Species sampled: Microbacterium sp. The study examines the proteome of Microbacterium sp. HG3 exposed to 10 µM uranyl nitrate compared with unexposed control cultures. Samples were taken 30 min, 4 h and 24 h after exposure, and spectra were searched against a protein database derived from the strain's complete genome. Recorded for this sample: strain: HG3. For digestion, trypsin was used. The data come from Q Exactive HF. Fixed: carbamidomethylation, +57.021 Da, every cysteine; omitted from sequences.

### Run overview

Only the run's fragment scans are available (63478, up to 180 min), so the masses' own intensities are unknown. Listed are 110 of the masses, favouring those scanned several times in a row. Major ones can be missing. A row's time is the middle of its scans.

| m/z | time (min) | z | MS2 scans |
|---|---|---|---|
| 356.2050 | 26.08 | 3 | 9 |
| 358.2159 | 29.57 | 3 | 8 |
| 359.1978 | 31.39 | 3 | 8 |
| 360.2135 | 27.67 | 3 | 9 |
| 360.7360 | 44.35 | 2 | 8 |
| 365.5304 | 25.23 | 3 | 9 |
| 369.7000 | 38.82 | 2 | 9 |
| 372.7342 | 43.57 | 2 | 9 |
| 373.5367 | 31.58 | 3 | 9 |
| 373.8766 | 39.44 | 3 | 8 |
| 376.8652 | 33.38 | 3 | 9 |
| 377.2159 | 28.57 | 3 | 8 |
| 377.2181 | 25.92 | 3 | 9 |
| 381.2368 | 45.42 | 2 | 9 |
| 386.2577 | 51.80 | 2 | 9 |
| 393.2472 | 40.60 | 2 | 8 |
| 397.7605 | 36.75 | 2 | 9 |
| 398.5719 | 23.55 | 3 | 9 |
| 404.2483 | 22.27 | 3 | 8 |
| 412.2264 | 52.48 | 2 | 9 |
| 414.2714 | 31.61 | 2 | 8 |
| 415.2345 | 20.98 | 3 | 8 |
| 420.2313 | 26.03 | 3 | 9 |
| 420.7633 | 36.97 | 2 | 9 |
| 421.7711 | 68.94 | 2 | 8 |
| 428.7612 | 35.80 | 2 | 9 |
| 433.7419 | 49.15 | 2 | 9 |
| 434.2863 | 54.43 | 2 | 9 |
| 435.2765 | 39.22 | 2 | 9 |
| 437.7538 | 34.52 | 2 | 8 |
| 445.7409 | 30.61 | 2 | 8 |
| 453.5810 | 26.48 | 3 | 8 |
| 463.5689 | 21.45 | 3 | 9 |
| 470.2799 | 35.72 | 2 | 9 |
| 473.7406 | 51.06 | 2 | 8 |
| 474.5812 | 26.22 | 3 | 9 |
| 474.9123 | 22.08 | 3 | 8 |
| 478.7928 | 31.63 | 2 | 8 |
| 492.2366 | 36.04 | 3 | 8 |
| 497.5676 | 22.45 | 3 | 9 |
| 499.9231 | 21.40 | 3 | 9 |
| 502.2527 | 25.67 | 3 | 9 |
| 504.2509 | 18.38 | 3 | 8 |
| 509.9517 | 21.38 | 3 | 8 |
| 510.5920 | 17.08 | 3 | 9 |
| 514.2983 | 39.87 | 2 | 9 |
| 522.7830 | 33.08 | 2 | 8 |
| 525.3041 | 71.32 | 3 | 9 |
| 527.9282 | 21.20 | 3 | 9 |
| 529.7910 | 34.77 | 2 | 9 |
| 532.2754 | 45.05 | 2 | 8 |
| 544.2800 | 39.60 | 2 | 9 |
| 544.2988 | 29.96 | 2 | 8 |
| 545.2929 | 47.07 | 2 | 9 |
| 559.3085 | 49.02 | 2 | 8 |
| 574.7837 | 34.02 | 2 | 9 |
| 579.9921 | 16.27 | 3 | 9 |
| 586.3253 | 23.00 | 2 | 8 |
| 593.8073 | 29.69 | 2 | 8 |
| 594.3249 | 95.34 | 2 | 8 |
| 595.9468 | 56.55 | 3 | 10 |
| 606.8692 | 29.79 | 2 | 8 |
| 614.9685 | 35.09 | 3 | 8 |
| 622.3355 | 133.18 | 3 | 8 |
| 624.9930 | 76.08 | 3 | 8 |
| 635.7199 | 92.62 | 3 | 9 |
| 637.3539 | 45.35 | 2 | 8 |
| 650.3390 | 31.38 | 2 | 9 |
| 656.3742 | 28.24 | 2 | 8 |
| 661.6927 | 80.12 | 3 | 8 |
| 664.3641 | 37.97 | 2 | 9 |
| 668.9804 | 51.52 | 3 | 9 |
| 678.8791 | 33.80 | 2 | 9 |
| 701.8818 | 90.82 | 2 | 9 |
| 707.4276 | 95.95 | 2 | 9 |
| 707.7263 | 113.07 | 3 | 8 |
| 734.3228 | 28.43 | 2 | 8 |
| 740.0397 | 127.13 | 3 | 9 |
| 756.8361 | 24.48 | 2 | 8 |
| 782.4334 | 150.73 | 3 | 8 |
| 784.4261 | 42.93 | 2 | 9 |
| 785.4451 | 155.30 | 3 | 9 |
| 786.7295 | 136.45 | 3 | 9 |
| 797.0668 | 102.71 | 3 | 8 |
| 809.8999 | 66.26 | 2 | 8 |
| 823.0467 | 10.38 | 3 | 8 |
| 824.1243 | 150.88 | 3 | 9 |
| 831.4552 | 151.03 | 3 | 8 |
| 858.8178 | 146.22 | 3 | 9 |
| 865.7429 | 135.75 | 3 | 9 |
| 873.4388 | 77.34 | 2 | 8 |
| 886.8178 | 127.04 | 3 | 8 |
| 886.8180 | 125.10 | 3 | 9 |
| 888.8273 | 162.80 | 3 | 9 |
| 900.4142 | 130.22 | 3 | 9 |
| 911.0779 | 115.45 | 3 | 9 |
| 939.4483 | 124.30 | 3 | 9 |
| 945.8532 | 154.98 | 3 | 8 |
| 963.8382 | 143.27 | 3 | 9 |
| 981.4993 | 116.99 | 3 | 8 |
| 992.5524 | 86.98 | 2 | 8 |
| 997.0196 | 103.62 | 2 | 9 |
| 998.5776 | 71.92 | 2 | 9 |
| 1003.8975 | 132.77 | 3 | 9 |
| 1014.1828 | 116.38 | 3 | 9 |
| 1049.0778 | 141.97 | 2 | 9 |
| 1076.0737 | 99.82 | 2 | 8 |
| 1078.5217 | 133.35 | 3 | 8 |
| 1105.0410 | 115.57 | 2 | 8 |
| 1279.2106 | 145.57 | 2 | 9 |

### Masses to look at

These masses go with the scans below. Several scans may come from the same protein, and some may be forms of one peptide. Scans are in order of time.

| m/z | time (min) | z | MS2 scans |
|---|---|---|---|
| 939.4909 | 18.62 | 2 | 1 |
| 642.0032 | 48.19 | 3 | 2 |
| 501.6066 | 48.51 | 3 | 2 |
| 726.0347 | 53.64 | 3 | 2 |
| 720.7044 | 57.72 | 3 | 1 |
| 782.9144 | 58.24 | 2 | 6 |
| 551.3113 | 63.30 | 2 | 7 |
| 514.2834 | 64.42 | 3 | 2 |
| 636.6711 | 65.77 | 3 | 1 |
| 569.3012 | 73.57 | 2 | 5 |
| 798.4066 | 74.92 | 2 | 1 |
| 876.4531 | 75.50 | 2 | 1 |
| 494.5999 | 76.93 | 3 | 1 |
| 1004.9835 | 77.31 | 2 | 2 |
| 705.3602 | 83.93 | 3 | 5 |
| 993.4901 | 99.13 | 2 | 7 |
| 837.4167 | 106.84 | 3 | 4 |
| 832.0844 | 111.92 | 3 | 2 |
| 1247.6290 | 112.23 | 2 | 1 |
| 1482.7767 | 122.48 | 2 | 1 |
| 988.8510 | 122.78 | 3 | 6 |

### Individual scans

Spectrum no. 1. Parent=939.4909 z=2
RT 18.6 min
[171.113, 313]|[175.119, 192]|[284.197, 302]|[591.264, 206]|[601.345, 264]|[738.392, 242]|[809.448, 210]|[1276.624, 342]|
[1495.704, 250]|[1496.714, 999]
Peptide: VAIVGYGSQGHAHAQNLR (prob. 90%)
Fragment assignments: 171.113 b2, 284.197 b3, 601.345 y5, 1495.704 y14, 738.392 y6, 809.448 y7, 175.119 y1

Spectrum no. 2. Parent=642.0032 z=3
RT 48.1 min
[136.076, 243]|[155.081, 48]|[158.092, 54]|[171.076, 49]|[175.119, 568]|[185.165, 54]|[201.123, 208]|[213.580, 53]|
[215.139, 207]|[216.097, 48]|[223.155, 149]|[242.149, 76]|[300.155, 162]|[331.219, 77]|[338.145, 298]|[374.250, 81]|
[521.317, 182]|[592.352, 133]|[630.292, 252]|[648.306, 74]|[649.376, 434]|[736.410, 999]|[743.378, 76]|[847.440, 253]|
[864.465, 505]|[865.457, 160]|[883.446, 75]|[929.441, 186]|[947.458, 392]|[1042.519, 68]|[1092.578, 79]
Peptide: ESM[+15.9949]KGVLADIQSGAFAKR (prob. 99%)
Fragment assignments: 736.410 y7, 175.119 y1, 864.465 y8, 649.376 y6, 947.458 b9, 847.440 y8-NH3, 630.292 b6-H2O, 929.441 b9-H2O, 521.317 y4, 300.155 internal LAD, 592.352 y5, 374.250 y3, 1092.578 y10, 242.149 internal IQ, 743.378 b7-H2O, 883.446 b9-CH4SO, 648.306 b6, 1042.519 b10-H2O, 158.092 y1-NH3, 216.097 internal QS

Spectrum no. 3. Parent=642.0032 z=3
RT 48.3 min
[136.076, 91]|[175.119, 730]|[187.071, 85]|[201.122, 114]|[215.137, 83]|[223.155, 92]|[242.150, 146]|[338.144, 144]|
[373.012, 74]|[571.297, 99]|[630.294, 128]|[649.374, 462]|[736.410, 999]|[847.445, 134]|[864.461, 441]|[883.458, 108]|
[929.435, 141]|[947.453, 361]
The same precursor as scan 2 and at about the same time. Shared peaks include scan 2's b9, y1, y6, y7 and y8.
Peptide: ESM[+15.9949]KGVLADIQSGAFAKR (prob. 90%)
Fragment assignments: 736.410 y7, 175.119 y1, 649.374 y6, 864.461 y8, 947.453 b9, 242.150 internal IQ, 929.435 b9-H2O, 847.445 y8-NH3, 630.294 b6-H2O, 187.071 internal AD

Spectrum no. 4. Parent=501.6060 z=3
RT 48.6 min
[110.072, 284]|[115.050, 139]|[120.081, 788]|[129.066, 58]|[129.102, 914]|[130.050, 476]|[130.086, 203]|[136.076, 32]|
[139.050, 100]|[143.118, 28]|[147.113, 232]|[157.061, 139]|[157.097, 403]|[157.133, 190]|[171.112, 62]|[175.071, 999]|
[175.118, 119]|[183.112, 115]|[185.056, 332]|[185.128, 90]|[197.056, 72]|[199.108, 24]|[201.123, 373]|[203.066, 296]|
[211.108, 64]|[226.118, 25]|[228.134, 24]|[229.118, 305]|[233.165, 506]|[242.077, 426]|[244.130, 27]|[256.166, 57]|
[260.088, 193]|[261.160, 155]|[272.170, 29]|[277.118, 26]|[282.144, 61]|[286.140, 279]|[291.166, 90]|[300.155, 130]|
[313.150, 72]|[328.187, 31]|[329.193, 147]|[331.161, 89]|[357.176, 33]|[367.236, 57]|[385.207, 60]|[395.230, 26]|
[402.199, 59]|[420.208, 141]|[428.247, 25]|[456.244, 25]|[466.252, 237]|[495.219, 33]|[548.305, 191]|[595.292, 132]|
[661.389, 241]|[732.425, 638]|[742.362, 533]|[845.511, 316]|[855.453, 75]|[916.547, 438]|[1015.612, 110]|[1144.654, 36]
Peptide: DSGVEVAIALKEGSK (prob. 99%)
Fragment assignments: 175.071 a2, 129.102 y1-H2O, 732.425 y7, 916.547 y9, 242.077 b3-H2O, 185.056 b2-H2O, 845.511 y8, 203.066 b2, 286.140 internal GVE, 661.389 y6, 147.113 y1, 130.086 y1-NH3, 260.088 b3, 548.305 y5, 420.208 y4, 300.155 internal EVA, 1015.612 y10, 291.166 y3, 282.144 internal EVA-H2O, 385.207 internal GVEV, 402.199 y4-H2O, 256.166 internal AIA, 1144.654 y11, 328.187 internal VEV, 244.130 internal SGV, 226.118 internal SGV-H2O, 428.247 internal LKEG

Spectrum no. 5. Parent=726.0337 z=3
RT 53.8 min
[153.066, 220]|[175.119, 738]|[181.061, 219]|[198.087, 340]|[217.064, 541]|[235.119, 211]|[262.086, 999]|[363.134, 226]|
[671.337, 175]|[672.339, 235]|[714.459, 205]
Peptide: M[+15.9949]NTSPHADALRHDLELALR (prob. 60%)
Fragment assignments: 262.086 b2, 175.119 y1, 198.087 b2-CH4SO, 363.134 b3, 235.119 internal PH, 714.459 y6

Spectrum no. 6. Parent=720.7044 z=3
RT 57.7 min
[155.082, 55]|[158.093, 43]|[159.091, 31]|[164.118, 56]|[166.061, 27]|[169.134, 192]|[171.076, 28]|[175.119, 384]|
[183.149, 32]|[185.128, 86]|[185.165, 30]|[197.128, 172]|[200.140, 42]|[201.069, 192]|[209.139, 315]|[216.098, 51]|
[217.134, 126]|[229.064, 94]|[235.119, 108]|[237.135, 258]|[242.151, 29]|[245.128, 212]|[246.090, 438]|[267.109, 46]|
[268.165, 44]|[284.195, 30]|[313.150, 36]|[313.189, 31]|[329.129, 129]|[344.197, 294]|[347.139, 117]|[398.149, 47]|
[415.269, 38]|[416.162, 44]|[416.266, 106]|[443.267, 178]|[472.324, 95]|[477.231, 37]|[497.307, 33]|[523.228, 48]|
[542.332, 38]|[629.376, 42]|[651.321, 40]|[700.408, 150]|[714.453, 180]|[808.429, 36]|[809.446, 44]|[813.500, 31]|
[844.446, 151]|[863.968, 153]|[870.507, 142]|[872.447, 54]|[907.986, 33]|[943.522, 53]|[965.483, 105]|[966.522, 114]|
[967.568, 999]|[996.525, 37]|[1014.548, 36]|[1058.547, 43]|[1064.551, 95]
Peptide: MNTSPHADALRHDLELALR (prob. 90%)
Fragment assignments: 246.090 b2, 175.119 y1, 714.453 y6, 863.968 y15²⁺, 329.129 b3-H2O, 347.139 b3, 472.324 y4, 229.064 b2-NH3, 416.162 b4-H2O, 158.093 y1-NH3
Likely co-fragmented peptide: VPFVVHEANAKPGLANVLGAR (3+, m/z 720.41): 197.128 b2, 344.197 b3, 443.267 b4, 542.332 b5, 629.376 y6, 700.408 y7, 808.429 b7, 967.568 y10, 1064.551 b10

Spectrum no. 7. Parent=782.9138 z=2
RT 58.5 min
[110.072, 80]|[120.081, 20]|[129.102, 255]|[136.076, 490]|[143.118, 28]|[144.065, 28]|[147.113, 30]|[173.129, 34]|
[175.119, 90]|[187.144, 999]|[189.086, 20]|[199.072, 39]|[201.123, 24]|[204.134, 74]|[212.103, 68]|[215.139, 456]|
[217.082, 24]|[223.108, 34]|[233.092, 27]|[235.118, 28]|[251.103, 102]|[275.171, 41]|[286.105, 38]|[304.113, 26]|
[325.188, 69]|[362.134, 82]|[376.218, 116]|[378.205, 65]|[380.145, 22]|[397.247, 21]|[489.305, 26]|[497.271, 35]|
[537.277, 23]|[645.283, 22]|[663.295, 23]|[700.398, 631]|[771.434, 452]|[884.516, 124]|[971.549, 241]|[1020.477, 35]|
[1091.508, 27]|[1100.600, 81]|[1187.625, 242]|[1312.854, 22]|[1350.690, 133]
Peptide: TIYSESIAPNLTAGK (prob. 99%)
Fragment assignments: 187.144 a2, 700.398 y7, 136.076 immonium Y, 215.139 b2, 771.434 y8, 129.102 y1-H2O, 1187.625 y12, 971.549 y10, 1350.690 y13, 884.516 y9, 376.218 y4, 251.103 internal YS, 362.134 internal YSE-H2O, 1100.600 y11, 204.134 y2, 325.188 internal PNL, 212.103 internal PN, 378.205 b3, 275.171 y3, 199.072 internal SE-H2O, 286.105 internal SES-H2O, 497.271 internal PNLTA, 173.129 internal SI-CO, 223.108 internal YS-CO, 147.113 y1, 233.092 internal YS-H2O, 489.305 y5, 304.113 internal SES, 201.123 internal SI, 217.082 internal SE, 663.295 b6-H2O, 380.145 internal YSE, 189.086 internal SE-CO

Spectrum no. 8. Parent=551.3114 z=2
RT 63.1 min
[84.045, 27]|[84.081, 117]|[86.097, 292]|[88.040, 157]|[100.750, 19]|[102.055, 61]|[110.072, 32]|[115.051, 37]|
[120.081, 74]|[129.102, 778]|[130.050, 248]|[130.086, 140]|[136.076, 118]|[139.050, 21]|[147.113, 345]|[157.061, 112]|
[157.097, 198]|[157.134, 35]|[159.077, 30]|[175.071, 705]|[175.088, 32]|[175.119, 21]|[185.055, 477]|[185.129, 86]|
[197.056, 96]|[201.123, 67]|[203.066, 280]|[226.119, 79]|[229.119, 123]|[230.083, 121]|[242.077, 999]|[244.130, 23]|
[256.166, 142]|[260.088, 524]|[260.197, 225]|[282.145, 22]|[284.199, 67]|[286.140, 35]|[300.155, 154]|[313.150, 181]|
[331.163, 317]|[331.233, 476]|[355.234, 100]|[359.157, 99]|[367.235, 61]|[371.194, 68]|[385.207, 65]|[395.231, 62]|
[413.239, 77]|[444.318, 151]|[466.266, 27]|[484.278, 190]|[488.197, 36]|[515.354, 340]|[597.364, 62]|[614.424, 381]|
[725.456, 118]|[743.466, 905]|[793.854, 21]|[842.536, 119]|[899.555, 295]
Compared with scan 4, the neutral mass is about 401.19 Da lighter. The peaks in common include scan 4's b2, b3 and y1. Moved by the same mass: scan 4's y6 to 260.197 (y2 here), y7 to 331.233 (y3 here), y8 to 444.318 (y4 here), y9 to 515.354 (y5 here), y10 to 614.424 (y6 here).
Peptide: DSGVEVAIALK (prob. 99%)
Fragment assignments: 242.077 b3-H2O, 743.466 y7, 129.102 y1-H2O, 175.071 a2, 260.088 b3, 185.055 b2-H2O, 331.233 y3, 614.424 y6, 147.113 y1, 515.354 y5, 331.163 a4, 899.555 y9, 86.097 immonium L/I, 203.066 b2, 260.197 y2, 157.097 internal GV, 88.040 a1, 300.155 internal EVA, 444.318 y4, 256.166 internal AIA, 130.086 y1-NH3, 229.119 internal VE, 842.536 y8, 725.456 y7-H2O, 84.081 immonium K-NH3, 355.234 internal VAIA, 359.157 b4, 185.129 internal AI, 226.119 internal SGV-H2O, 413.239 internal EVAI, 201.123 internal VE-CO, 284.199 internal VAI, 385.207 internal GVEV, 102.055 immonium E, 488.197 b5, 157.134 internal AI-CO, 286.140 internal GVE, 84.045 immonium E-H2O, 244.130 internal SGV, 282.145 internal EVA-H2O

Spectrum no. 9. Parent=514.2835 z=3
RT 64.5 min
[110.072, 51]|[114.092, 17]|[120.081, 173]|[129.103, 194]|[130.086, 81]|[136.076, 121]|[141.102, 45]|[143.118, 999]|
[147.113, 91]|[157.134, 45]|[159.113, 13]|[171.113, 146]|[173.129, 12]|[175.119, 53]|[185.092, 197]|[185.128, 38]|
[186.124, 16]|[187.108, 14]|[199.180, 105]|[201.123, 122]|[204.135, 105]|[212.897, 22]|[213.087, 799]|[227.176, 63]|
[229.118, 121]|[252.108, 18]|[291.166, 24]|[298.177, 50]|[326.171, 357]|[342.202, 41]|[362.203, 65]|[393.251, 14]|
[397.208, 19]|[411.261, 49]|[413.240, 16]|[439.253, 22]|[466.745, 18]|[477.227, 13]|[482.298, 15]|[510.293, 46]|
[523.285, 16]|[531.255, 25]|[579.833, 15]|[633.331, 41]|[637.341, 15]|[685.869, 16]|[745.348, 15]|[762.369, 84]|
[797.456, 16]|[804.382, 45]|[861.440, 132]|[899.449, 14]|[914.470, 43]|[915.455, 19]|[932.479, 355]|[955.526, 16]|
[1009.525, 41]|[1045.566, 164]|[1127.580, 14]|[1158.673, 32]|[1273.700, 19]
Peptide: GIPDIIAVERDASGK (prob. 99%)
Fragment assignments: 143.118 a2, 213.087 internal PD, 326.171 internal IPD, 932.479 y9, 185.092 internal PD-CO, 129.103 y1-H2O, 1045.566 y10, 171.113 b2, 861.440 y8, 201.123 internal DI-CO, 229.118 internal DI, 204.135 y2, 199.180 internal II-CO, 147.113 y1, 762.369 y7, 130.086 y1-NH3, 362.203 y4, 227.176 internal II, 510.293 internal PDIIA, 157.134 internal IA-CO, 914.470 y9-H2O, 342.202 internal DII, 633.331 y6, 185.128 internal IA, 291.166 y3, 439.253 internal IPDI, 915.455 y9-NH3, 466.745 y9²⁺, 186.124 y2-H2O, 413.240 internal DIIA, 685.869 y13²⁺, 523.285 y10²⁺, 579.833 y11²⁺, 745.348 y7-NH3, 637.341 y12²⁺, 187.108 y2-NH3, 477.227 y5

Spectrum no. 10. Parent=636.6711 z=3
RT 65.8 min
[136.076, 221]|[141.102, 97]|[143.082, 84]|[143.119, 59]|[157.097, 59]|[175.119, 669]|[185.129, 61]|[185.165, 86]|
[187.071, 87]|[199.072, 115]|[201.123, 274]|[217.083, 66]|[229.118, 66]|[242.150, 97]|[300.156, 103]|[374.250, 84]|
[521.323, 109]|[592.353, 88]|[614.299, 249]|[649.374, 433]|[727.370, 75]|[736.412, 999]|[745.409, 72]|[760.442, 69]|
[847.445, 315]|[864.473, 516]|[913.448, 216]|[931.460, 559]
Against scan 2, the neutral mass is about 16.00 Da lighter. Recurring here: scan 2's y1, y3, y4, y5, y6, y7 and y8. Moved by the same mass: that scan's b9 to 931.460.
Peptide: ESMKGVLADIQSGAFAKR (prob. 99%)
Fragment assignments: 736.412 y7, 175.119 y1, 931.460 b9, 864.473 y8, 649.374 y6, 847.445 y8-NH3, 201.123 internal DI-CO, 614.299 b6-H2O, 913.448 b9-H2O, 199.072 b2-H2O, 521.323 y4, 300.156 internal LAD, 242.150 internal IQ, 592.353 y5, 187.071 internal AD, 374.250 y3, 727.370 b7-H2O, 217.083 b2, 229.118 internal DI, 185.129 internal LA, 157.097 internal GV

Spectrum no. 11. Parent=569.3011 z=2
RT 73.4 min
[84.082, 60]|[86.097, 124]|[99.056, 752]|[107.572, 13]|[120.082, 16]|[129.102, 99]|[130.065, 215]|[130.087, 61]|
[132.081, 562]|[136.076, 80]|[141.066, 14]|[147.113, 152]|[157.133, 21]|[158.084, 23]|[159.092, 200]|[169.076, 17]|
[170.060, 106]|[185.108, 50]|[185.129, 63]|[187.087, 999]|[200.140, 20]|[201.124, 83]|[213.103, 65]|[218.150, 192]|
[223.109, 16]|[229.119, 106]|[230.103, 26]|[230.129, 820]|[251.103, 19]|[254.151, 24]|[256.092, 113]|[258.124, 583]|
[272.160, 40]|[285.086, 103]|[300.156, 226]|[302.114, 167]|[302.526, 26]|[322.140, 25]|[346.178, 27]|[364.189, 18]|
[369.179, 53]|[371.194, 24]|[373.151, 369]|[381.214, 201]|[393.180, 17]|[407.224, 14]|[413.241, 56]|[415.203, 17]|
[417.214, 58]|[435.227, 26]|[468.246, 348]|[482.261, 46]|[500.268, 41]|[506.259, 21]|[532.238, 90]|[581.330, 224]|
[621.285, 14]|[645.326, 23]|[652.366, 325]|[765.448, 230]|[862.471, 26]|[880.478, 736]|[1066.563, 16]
Peptide: AWDLALSYAK (prob. 99%)
Fragment assignments: 230.129 a2, 880.478 y8, 258.124 b2, 373.151 b3, 468.246 y4, 652.366 y6, 765.448 y7, 300.156 internal DLA, 581.330 y5, 381.214 y3, 159.092 immonium W, 218.150 y2, 302.114 internal WD, 147.113 y1, 86.097 immonium L/I, 229.119 internal DL, 129.102 y1-H2O, 201.124 y2-NH3, 136.076 immonium Y, 185.129 internal LA, 130.087 y1-NH3, 84.082 immonium K-NH3, 413.241 internal DLAL, 272.160 internal ALS, 862.471 y8-H2O, 435.227 internal ALSY, 322.140 internal SYA, 254.151 internal ALS-H2O, 157.133 internal LA-CO, 200.140 y2-H2O, 251.103 internal SY, 364.189 y3-NH3, 223.109 internal SY-CO, 1066.563 y9

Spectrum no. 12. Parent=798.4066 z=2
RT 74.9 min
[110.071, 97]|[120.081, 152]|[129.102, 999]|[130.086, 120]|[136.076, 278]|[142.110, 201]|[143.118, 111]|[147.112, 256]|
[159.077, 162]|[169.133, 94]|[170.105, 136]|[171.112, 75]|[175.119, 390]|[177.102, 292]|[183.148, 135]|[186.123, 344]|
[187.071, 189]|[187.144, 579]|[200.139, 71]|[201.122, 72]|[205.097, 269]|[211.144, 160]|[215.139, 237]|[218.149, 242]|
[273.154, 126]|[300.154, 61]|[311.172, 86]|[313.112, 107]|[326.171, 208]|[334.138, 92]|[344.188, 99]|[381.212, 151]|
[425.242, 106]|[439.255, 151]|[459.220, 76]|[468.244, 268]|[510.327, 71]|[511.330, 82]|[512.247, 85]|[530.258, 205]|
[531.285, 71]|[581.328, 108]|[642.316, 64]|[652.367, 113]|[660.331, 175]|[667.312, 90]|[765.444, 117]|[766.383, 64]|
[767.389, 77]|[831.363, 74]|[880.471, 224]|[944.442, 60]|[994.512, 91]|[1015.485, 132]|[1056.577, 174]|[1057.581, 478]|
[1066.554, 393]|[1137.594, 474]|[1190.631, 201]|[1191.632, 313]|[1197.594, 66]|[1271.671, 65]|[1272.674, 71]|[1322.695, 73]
Relative to scan 11, this peptide measures about 458.21 Da heavier. Shared peaks include scan 11's y2, y3, y4, y5, y6, y7, y8 and y9. Shifted by that mass: scan 11's b3 to 831.363 (b8 here).
Peptide: DASGKAWDLALSYAK (prob. 99%)
Fragment assignments: 129.102 y1-H2O, 1137.594 y10, 1066.554 y9, 136.076 immonium Y, 468.244 y4, 147.112 y1, 218.149 y2, 880.471 y8, 530.258 b6, 187.071 b2, 159.077 a2, 381.212 y3, 1015.485 b10, 273.154 internal SGK, 130.086 y1-NH3, 765.444 y7, 652.367 y6, 581.328 y5, 313.112 b4-H2O, 512.247 b6-H2O, 459.220 b5, 831.363 b8, 1322.695 y12, 201.122 y2-NH3, 200.139 y2-H2O, 1197.594 b12-H2O, 300.154 internal DLA, 944.442 b9

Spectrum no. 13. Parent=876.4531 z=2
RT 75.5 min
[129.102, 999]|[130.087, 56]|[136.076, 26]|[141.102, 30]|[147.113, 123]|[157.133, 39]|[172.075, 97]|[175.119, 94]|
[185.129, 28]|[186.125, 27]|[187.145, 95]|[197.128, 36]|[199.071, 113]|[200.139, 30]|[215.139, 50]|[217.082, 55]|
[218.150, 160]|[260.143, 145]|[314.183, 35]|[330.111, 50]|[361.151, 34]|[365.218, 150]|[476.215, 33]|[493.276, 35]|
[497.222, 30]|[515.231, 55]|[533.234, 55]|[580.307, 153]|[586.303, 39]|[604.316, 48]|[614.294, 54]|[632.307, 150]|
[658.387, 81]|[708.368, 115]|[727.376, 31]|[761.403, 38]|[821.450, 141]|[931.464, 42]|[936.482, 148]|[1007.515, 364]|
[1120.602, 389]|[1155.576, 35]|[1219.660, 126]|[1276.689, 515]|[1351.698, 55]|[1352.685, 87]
Against scan 10, this peptide measures about 156.10 Da lighter. The peaks in common include scan 10's b2 and b9. Shifted by that mass: that scan's y3 to 218.150 (y2 here), y4 to 365.218 (y3 here), y6 to 493.276 (y5 here), y7 to 580.307 (y6 here), y8 to 708.368 (y7 here).
Peptide: ESMKGVLADIQSGAFAK (prob. 99%)
Fragment assignments: 129.102 y1-H2O, 1276.689 y13, 1120.602 y11, 1007.515 y10, 218.150 y2, 580.307 y6, 632.307 b6, 365.218 y3, 936.482 y9, 260.143 internal MK, 821.450 y8, 1219.660 y12, 147.113 y1, 708.368 y7, 199.071 b2-H2O, 130.087 y1-NH3, 533.234 b5, 217.082 b2, 515.231 b5-H2O, 614.294 b6-H2O, 330.111 b3-H2O, 604.316 a6, 931.464 b9, 157.133 internal LA-CO, 493.276 y5, 1155.576 b11-NH3, 476.215 b4, 727.376 b7-H2O, 200.139 y2-H2O, 185.129 internal LA, 186.125 internal KG

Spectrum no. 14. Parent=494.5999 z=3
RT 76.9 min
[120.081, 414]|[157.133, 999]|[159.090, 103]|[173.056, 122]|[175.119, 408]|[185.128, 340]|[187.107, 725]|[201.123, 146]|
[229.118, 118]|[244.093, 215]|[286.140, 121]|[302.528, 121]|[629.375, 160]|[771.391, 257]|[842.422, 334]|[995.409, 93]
Peptide: ALLDGAVASWVSHR (prob. 90%)
Fragment assignments: 157.133 a2, 187.107 internal VS, 175.119 y1, 185.128 b2, 842.422 y7, 771.391 y6, 244.093 internal DGA, 201.123 internal LD-CO, 173.056 internal DG, 286.140 internal LDG, 229.118 internal LD, 159.090 immonium W

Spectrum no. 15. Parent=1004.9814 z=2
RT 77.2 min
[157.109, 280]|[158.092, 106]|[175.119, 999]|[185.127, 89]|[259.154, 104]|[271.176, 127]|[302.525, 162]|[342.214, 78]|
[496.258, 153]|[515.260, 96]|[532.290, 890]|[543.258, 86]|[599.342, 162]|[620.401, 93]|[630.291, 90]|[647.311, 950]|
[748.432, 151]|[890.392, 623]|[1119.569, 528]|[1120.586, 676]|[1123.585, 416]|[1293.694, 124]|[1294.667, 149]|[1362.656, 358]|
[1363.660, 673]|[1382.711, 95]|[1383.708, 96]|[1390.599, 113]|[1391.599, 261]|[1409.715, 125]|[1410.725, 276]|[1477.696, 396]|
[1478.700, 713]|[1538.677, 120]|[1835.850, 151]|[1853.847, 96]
Peptide: RFIDDQDNGAEEFLALR (prob. 90%)
Fragment assignments: 175.119 y1, 647.311 b5, 532.290 b4, 890.392 b7, 1119.569 y10, 1477.696 y13, 1362.656 y12, 157.109 y1-H2O, 748.432 y6, 1835.850 y16-NH3, 271.176 y2-NH3, 1390.599 b12, 158.092 y1-NH3, 515.260 b4-NH3, 630.291 b5-NH3, 185.127 internal LA, 342.214 y3-NH3

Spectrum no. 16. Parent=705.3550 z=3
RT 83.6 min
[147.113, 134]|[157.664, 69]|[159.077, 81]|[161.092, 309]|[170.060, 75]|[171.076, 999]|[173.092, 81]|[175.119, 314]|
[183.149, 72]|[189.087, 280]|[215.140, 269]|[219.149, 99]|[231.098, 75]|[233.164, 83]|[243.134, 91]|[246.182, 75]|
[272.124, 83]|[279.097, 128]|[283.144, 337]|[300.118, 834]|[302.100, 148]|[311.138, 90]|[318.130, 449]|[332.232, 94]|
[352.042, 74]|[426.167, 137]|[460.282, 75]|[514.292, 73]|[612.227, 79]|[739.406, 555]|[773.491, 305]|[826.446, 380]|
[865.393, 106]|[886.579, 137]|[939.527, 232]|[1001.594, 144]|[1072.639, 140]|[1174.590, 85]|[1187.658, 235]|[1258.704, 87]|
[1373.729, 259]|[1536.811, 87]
Peptide: STEIFYDADADLSLIQGKK (prob. 90%)
Fragment assignments: 171.076 b2-H2O, 300.118 b3-H2O, 318.130 b3, 283.144 internal FY-CO, 161.092 a2, 773.491 y7, 189.087 b2, 215.140 internal EI-CO, 1373.729 y13, 1187.658 y11, 302.100 internal DAD, 1001.594 y9, 1072.639 y10, 886.579 y8, 426.167 internal FYD, 147.113 y1, 279.097 internal YD, 332.232 y3, 243.134 internal EI, 311.138 internal FY, 1258.704 y12, 1536.811 y14, 460.282 y4, 231.098 internal TE

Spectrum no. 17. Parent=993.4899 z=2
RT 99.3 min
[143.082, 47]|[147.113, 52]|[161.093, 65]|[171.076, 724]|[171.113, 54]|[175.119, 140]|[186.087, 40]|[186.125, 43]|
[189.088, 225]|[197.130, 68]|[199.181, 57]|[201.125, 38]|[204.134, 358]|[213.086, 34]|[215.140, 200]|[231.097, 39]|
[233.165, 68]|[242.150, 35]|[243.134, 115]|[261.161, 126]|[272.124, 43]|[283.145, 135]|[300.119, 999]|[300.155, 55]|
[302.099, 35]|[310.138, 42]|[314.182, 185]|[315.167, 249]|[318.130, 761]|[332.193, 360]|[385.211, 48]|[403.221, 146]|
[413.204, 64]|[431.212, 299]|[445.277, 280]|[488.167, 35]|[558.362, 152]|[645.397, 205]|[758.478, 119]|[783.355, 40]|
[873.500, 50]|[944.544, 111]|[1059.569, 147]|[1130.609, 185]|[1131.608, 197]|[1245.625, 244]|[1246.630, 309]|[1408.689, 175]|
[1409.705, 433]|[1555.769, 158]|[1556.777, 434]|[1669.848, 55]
Compared with scan 16, this peptide measures about 128.08 Da lighter. The peaks in common include that scan's b2, b3 and y1. Moved by the same mass: scan 16's y7 to 645.397 (y6 here), y9 to 873.500 (y8 here), y10 to 944.544 (y9 here), y11 to 1059.569 (y10 here), y12 to 1130.609 (y11 here).
Peptide: STEIFYDADADLSLIQGK (prob. 99%)
Fragment assignments: 300.119 b3-H2O, 318.130 b3, 171.076 b2-H2O, 332.193 y3, 204.134 y2, 1246.630 y12 M+1, 431.212 b4, 445.277 y4, 315.167 y3-NH3, 1245.625 y12, 189.088 b2, 645.397 y6, 215.140 internal EI-CO, 1131.608 y11 M+1, 314.182 y3-H2O, 1130.609 y11, 1408.689 y13, 1555.769 y14, 558.362 y5, 1059.569 y10, 403.221 a4, 261.161 internal IF, 758.478 y7, 243.134 internal EI, 944.544 y9, 233.165 internal IF-CO, 161.093 a2, 413.204 b4-H2O, 300.155 internal ADL, 147.113 y1, 873.500 y8, 186.125 y2-H2O, 186.087 internal QG, 231.097 internal TE, 201.125 internal LS, 302.099 internal DAD, 242.150 internal IQ, 213.086 internal TE-H2O

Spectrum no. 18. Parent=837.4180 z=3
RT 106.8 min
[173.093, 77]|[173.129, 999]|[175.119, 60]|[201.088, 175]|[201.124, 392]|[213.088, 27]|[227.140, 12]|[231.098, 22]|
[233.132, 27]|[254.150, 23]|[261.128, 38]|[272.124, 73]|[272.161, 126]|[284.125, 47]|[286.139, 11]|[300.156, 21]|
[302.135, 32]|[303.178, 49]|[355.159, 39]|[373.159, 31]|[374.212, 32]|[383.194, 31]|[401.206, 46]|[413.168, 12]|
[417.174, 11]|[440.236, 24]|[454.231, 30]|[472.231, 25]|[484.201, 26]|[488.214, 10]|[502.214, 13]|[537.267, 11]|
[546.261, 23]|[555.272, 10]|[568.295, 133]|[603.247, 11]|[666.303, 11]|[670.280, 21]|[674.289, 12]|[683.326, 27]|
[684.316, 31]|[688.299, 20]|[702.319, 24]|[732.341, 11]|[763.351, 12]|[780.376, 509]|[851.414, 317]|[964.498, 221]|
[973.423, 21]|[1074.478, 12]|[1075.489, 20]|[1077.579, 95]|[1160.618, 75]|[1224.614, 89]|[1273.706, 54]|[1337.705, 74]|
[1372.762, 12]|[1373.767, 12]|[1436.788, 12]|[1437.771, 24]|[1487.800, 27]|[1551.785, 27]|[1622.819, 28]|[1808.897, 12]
Peptide: TVAEATEWADVIM[+15.9949]ILAPDQHQR (prob. 99%)
Fragment assignments: 173.129 a2, 780.376 y6, 201.124 b2, 851.414 y7, 964.498 y8, 201.088 internal AE, 568.295 y4, 272.161 b3, 1077.579 y9, 1224.614 y10, 173.093 internal AT, 1160.618 y10-CH4SO, 1337.705 y11, 272.124 internal AEA, 175.119 y1, 1273.706 y11-CH4SO, 303.178 y2, 284.125 internal APD, 401.206 b4, 261.128 internal IM[+15.9949], 374.212 internal IM[+15.9949]I, 302.135 internal EAT, 684.316 b7-H2O, 383.194 b4-H2O, 454.231 b5-H2O, 1622.819 y14, 213.088 internal PD, 1551.785 y13, 233.132 internal IM[+15.9949]-CO, 1487.800 y13-CH4SO, 683.326 y5, 440.236 y3, 254.150 b3-H2O, 231.098 internal TE, 300.156 internal VAE, 1373.767 y12-CH4SO M+1, 763.351 y6-NH3, 1808.897 y15, 1074.478 b10, 1436.788 y12, 1372.762 y12-CH4SO, 666.303 y5-NH3, 286.139 internal ADV, 488.214 internal ATEW, 555.272 b6-H2O

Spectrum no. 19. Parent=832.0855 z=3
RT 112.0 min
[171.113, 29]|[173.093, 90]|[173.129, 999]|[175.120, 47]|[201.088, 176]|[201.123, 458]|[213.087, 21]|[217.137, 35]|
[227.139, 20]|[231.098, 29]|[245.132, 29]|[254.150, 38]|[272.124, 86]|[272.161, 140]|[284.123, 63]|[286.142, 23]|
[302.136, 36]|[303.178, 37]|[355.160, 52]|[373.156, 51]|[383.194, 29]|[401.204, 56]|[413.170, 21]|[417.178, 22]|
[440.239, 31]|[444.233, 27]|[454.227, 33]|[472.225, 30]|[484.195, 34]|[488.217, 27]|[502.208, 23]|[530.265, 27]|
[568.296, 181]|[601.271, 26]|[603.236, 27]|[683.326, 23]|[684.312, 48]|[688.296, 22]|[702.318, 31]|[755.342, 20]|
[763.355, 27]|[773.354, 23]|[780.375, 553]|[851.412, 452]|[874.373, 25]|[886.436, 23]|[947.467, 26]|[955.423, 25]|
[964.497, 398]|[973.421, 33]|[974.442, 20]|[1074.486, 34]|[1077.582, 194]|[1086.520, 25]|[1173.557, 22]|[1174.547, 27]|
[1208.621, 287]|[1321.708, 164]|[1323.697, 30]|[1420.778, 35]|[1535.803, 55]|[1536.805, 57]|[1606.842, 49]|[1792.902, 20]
Against scan 18, the neutral mass is about 16.00 Da lighter. Shared peaks include scan 18's y2, y3, y4, y5, y6, y7, y8 and y9. Shifted by that mass: scan 18's y10 to 1208.621, y11 to 1321.708, y12 to 1420.778, y13 to 1535.803, y14 to 1606.842.
Peptide: TVAEATEWADVIMILAPDQHQR (prob. 99%)
Fragment assignments: 173.129 a2, 780.375 y6, 201.123 b2, 851.412 y7, 964.497 y8, 1208.621 y10, 1077.582 y9, 568.296 y4, 201.088 internal AE, 1321.708 y11, 272.161 b3, 173.093 internal AT, 272.124 internal AEA, 284.123 internal APD, 1536.805 y13 M+1, 401.204 b4, 1535.803 y13, 1606.842 y14, 175.120 y1, 254.150 b3-H2O, 303.178 y2, 302.136 internal EAT, 1420.778 y12, 217.137 internal IM-CO, 1074.486 b10, 454.227 b5-H2O, 440.239 y3, 231.098 internal TE, 171.113 internal VA, 383.194 b4-H2O, 245.132 internal IM, 763.355 y6-NH3, 488.217 internal ATEW, 947.467 y8-NH3, 286.142 internal ADV, 683.326 y5, 417.178 internal TEW, 213.087 internal PD, 1792.902 y15

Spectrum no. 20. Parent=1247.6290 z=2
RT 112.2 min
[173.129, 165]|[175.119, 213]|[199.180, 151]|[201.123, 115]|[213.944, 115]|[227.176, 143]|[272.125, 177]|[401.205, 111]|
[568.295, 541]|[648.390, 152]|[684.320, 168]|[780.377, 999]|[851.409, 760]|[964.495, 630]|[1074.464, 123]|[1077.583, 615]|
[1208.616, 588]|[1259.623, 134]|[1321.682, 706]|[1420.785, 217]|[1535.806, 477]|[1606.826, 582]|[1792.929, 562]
The same neutral mass as scan 19, in a different charge state and at about the same time. Shared peaks include that scan's y8, y9, y10, y11, y12, y13, y14 and y15.
Peptide: TVAEATEWADVIMILAPDQHQR (prob. 99%)
Fragment assignments: 780.377 y6, 851.409 y7, 1321.682 y11, 964.495 y8, 1077.583 y9, 1208.616 y10, 1606.826 y14, 1792.929 y15, 568.295 y4, 1535.806 y13, 1420.785 y12, 175.119 y1, 272.125 internal AEA, 684.320 b7-H2O, 173.129 a2, 199.180 internal IL-CO, 227.176 internal IL, 1074.464 b10, 201.123 b2, 401.205 b4

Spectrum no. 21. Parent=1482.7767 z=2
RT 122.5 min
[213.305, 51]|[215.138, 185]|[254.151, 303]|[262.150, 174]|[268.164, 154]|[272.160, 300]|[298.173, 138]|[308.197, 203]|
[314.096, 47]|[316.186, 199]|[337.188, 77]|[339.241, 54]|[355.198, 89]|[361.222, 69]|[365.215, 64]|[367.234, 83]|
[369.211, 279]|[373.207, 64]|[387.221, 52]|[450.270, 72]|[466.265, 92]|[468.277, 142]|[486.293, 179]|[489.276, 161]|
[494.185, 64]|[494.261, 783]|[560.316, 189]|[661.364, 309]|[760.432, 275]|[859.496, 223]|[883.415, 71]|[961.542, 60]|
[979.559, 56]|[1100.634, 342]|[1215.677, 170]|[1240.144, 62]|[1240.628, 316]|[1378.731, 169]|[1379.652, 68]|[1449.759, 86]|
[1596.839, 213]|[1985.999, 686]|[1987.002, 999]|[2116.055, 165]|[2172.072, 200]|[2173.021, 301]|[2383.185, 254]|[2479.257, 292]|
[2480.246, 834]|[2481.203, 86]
Peptide: VATITPPLGEPYEFAYDQIVVTAGAVSR (prob. 99%)
Fragment assignments: 1987.002 y18 M+1, 2480.246 y23 M+1, 494.261 internal PPLGE, 1985.999 y18, 1100.634 y11, 661.364 y7, 254.151 b3-H2O, 272.160 b3, 2479.257 y23, 760.432 y8, 859.496 y9, 1596.839 y15, 308.197 internal PPL, 2172.072 y20, 316.186 internal TIT, 560.316 y6, 215.138 internal TI, 486.293 b5, 262.150 y2, 1215.677 y12, 1378.731 y13, 489.276 y5, 268.164 internal PLG, 468.277 b5-H2O, 1449.759 y14, 367.234 b4-H2O, 361.222 y3, 365.215 internal PPLG, 1240.144 y23²⁺, 961.542 b10-H2O, 979.559 b10, 387.221 internal ATIT

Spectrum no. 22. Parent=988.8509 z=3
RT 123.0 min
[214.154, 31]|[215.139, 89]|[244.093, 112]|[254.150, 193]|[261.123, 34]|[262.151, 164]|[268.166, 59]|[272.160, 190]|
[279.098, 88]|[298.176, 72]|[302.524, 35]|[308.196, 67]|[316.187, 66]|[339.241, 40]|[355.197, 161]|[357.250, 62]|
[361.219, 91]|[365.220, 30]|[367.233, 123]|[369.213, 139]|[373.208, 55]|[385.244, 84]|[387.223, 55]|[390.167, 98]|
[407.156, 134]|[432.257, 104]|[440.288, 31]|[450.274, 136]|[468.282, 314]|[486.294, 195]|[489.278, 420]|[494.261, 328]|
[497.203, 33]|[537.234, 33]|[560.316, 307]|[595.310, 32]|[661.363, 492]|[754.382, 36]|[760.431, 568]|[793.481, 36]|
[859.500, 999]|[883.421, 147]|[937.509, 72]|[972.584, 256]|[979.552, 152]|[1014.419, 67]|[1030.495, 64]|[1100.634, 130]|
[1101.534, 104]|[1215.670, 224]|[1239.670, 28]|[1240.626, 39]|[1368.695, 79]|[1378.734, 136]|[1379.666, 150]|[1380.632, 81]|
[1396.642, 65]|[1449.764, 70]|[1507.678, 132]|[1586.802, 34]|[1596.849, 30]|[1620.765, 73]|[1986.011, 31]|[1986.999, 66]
Same neutral mass as scan 21, in a different charge state. Recurring here: that scan's y8, y9, y11, y12, y13, y14, y15 and y18.
Peptide: VATITPPLGEPYEFAYDQIVVTAGAVSR (prob. 99%)
Fragment assignments: 859.500 y9, 760.431 y8, 661.363 y7, 489.278 y5, 494.261 internal PPLGE, 468.282 b5-H2O, 560.316 y6, 972.584 y10, 1215.670 y12, 486.294 b5, 254.150 b3-H2O, 272.160 b3, 262.151 y2, 979.552 b10, 1378.734 y13, 407.156 internal YDQ, 1100.634 y11, 367.233 b4-H2O, 244.093 internal DQ, 432.257 y4, 390.167 internal EPY, 361.219 y3, 215.139 internal TI, 279.098 internal YD, 385.244 b4, 1368.695 b13, 298.176 internal TIT-H2O, 1449.764 y14, 308.196 internal PPL, 316.187 internal TIT, 1986.999 y18 M+1, 357.250 a4, 268.166 internal PLG, 387.223 internal ATIT, 793.481 b8, 261.123 internal PY, 1586.802 b15, 497.203 internal FAYD, 537.234 internal PYEF, 1986.011 y18, 440.288 internal QIVV, 1596.849 y15, 365.220 internal PPLG, 1239.670 b12

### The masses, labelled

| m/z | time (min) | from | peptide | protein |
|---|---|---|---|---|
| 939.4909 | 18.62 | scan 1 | VAIVGYGSQGHAHAQNLR | ilvC |
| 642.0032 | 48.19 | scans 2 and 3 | ESM[+15.9949]KGVLADIQSGAFAKR | ilvC |
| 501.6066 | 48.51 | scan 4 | DSGVEVAIALKEGSK | ilvC |
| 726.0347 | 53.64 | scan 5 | M[+15.9949]NTSPHADALRHDLELALR (uncertain) | - |
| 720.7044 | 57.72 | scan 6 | MNTSPHADALRHDLELALR | - |
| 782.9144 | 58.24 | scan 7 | TIYSESIAPNLTAGK | ilvC |
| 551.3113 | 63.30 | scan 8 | DSGVEVAIALK | ilvC |
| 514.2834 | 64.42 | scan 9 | GIPDIIAVERDASGK | ilvC |
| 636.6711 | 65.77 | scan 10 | ESMKGVLADIQSGAFAKR | ilvC |
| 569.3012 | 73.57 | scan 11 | AWDLALSYAK | ilvC |
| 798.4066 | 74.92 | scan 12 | DASGKAWDLALSYAK | ilvC |
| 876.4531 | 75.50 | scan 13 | ESMKGVLADIQSGAFAK | ilvC |
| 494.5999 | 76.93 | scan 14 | ALLDGAVASWVSHR | - |
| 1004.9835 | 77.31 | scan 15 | RFIDDQDNGAEEFLALR | ilvC |
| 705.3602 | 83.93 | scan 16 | STEIFYDADADLSLIQGKK | ilvC |
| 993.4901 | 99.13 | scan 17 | STEIFYDADADLSLIQGK | ilvC |
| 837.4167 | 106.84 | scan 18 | TVAEATEWADVIM[+15.9949]ILAPDQHQR | ilvC |
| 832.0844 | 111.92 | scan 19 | TVAEATEWADVIMILAPDQHQR | ilvC |
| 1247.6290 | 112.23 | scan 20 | TVAEATEWADVIMILAPDQHQR | ilvC |
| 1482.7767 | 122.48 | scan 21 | VATITPPLGEPYEFAYDQIVVTAGAVSR | - |
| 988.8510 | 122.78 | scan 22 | VATITPPLGEPYEFAYDQIVVTAGAVSR | - |

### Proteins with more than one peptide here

- Scans 1, 2, 3, 4, 7, 8, 9, 10, 11, 12, 13, 15, 16, 17, 18, 19 and 20: 13 peptides of Ketol-acid reductoisomerase (ilvC, A0ACD4B1R5, Microbacterium maritypicum). These scans cover residues 2-53, 67-103, 147-171 and 274-307 of its 342 residues.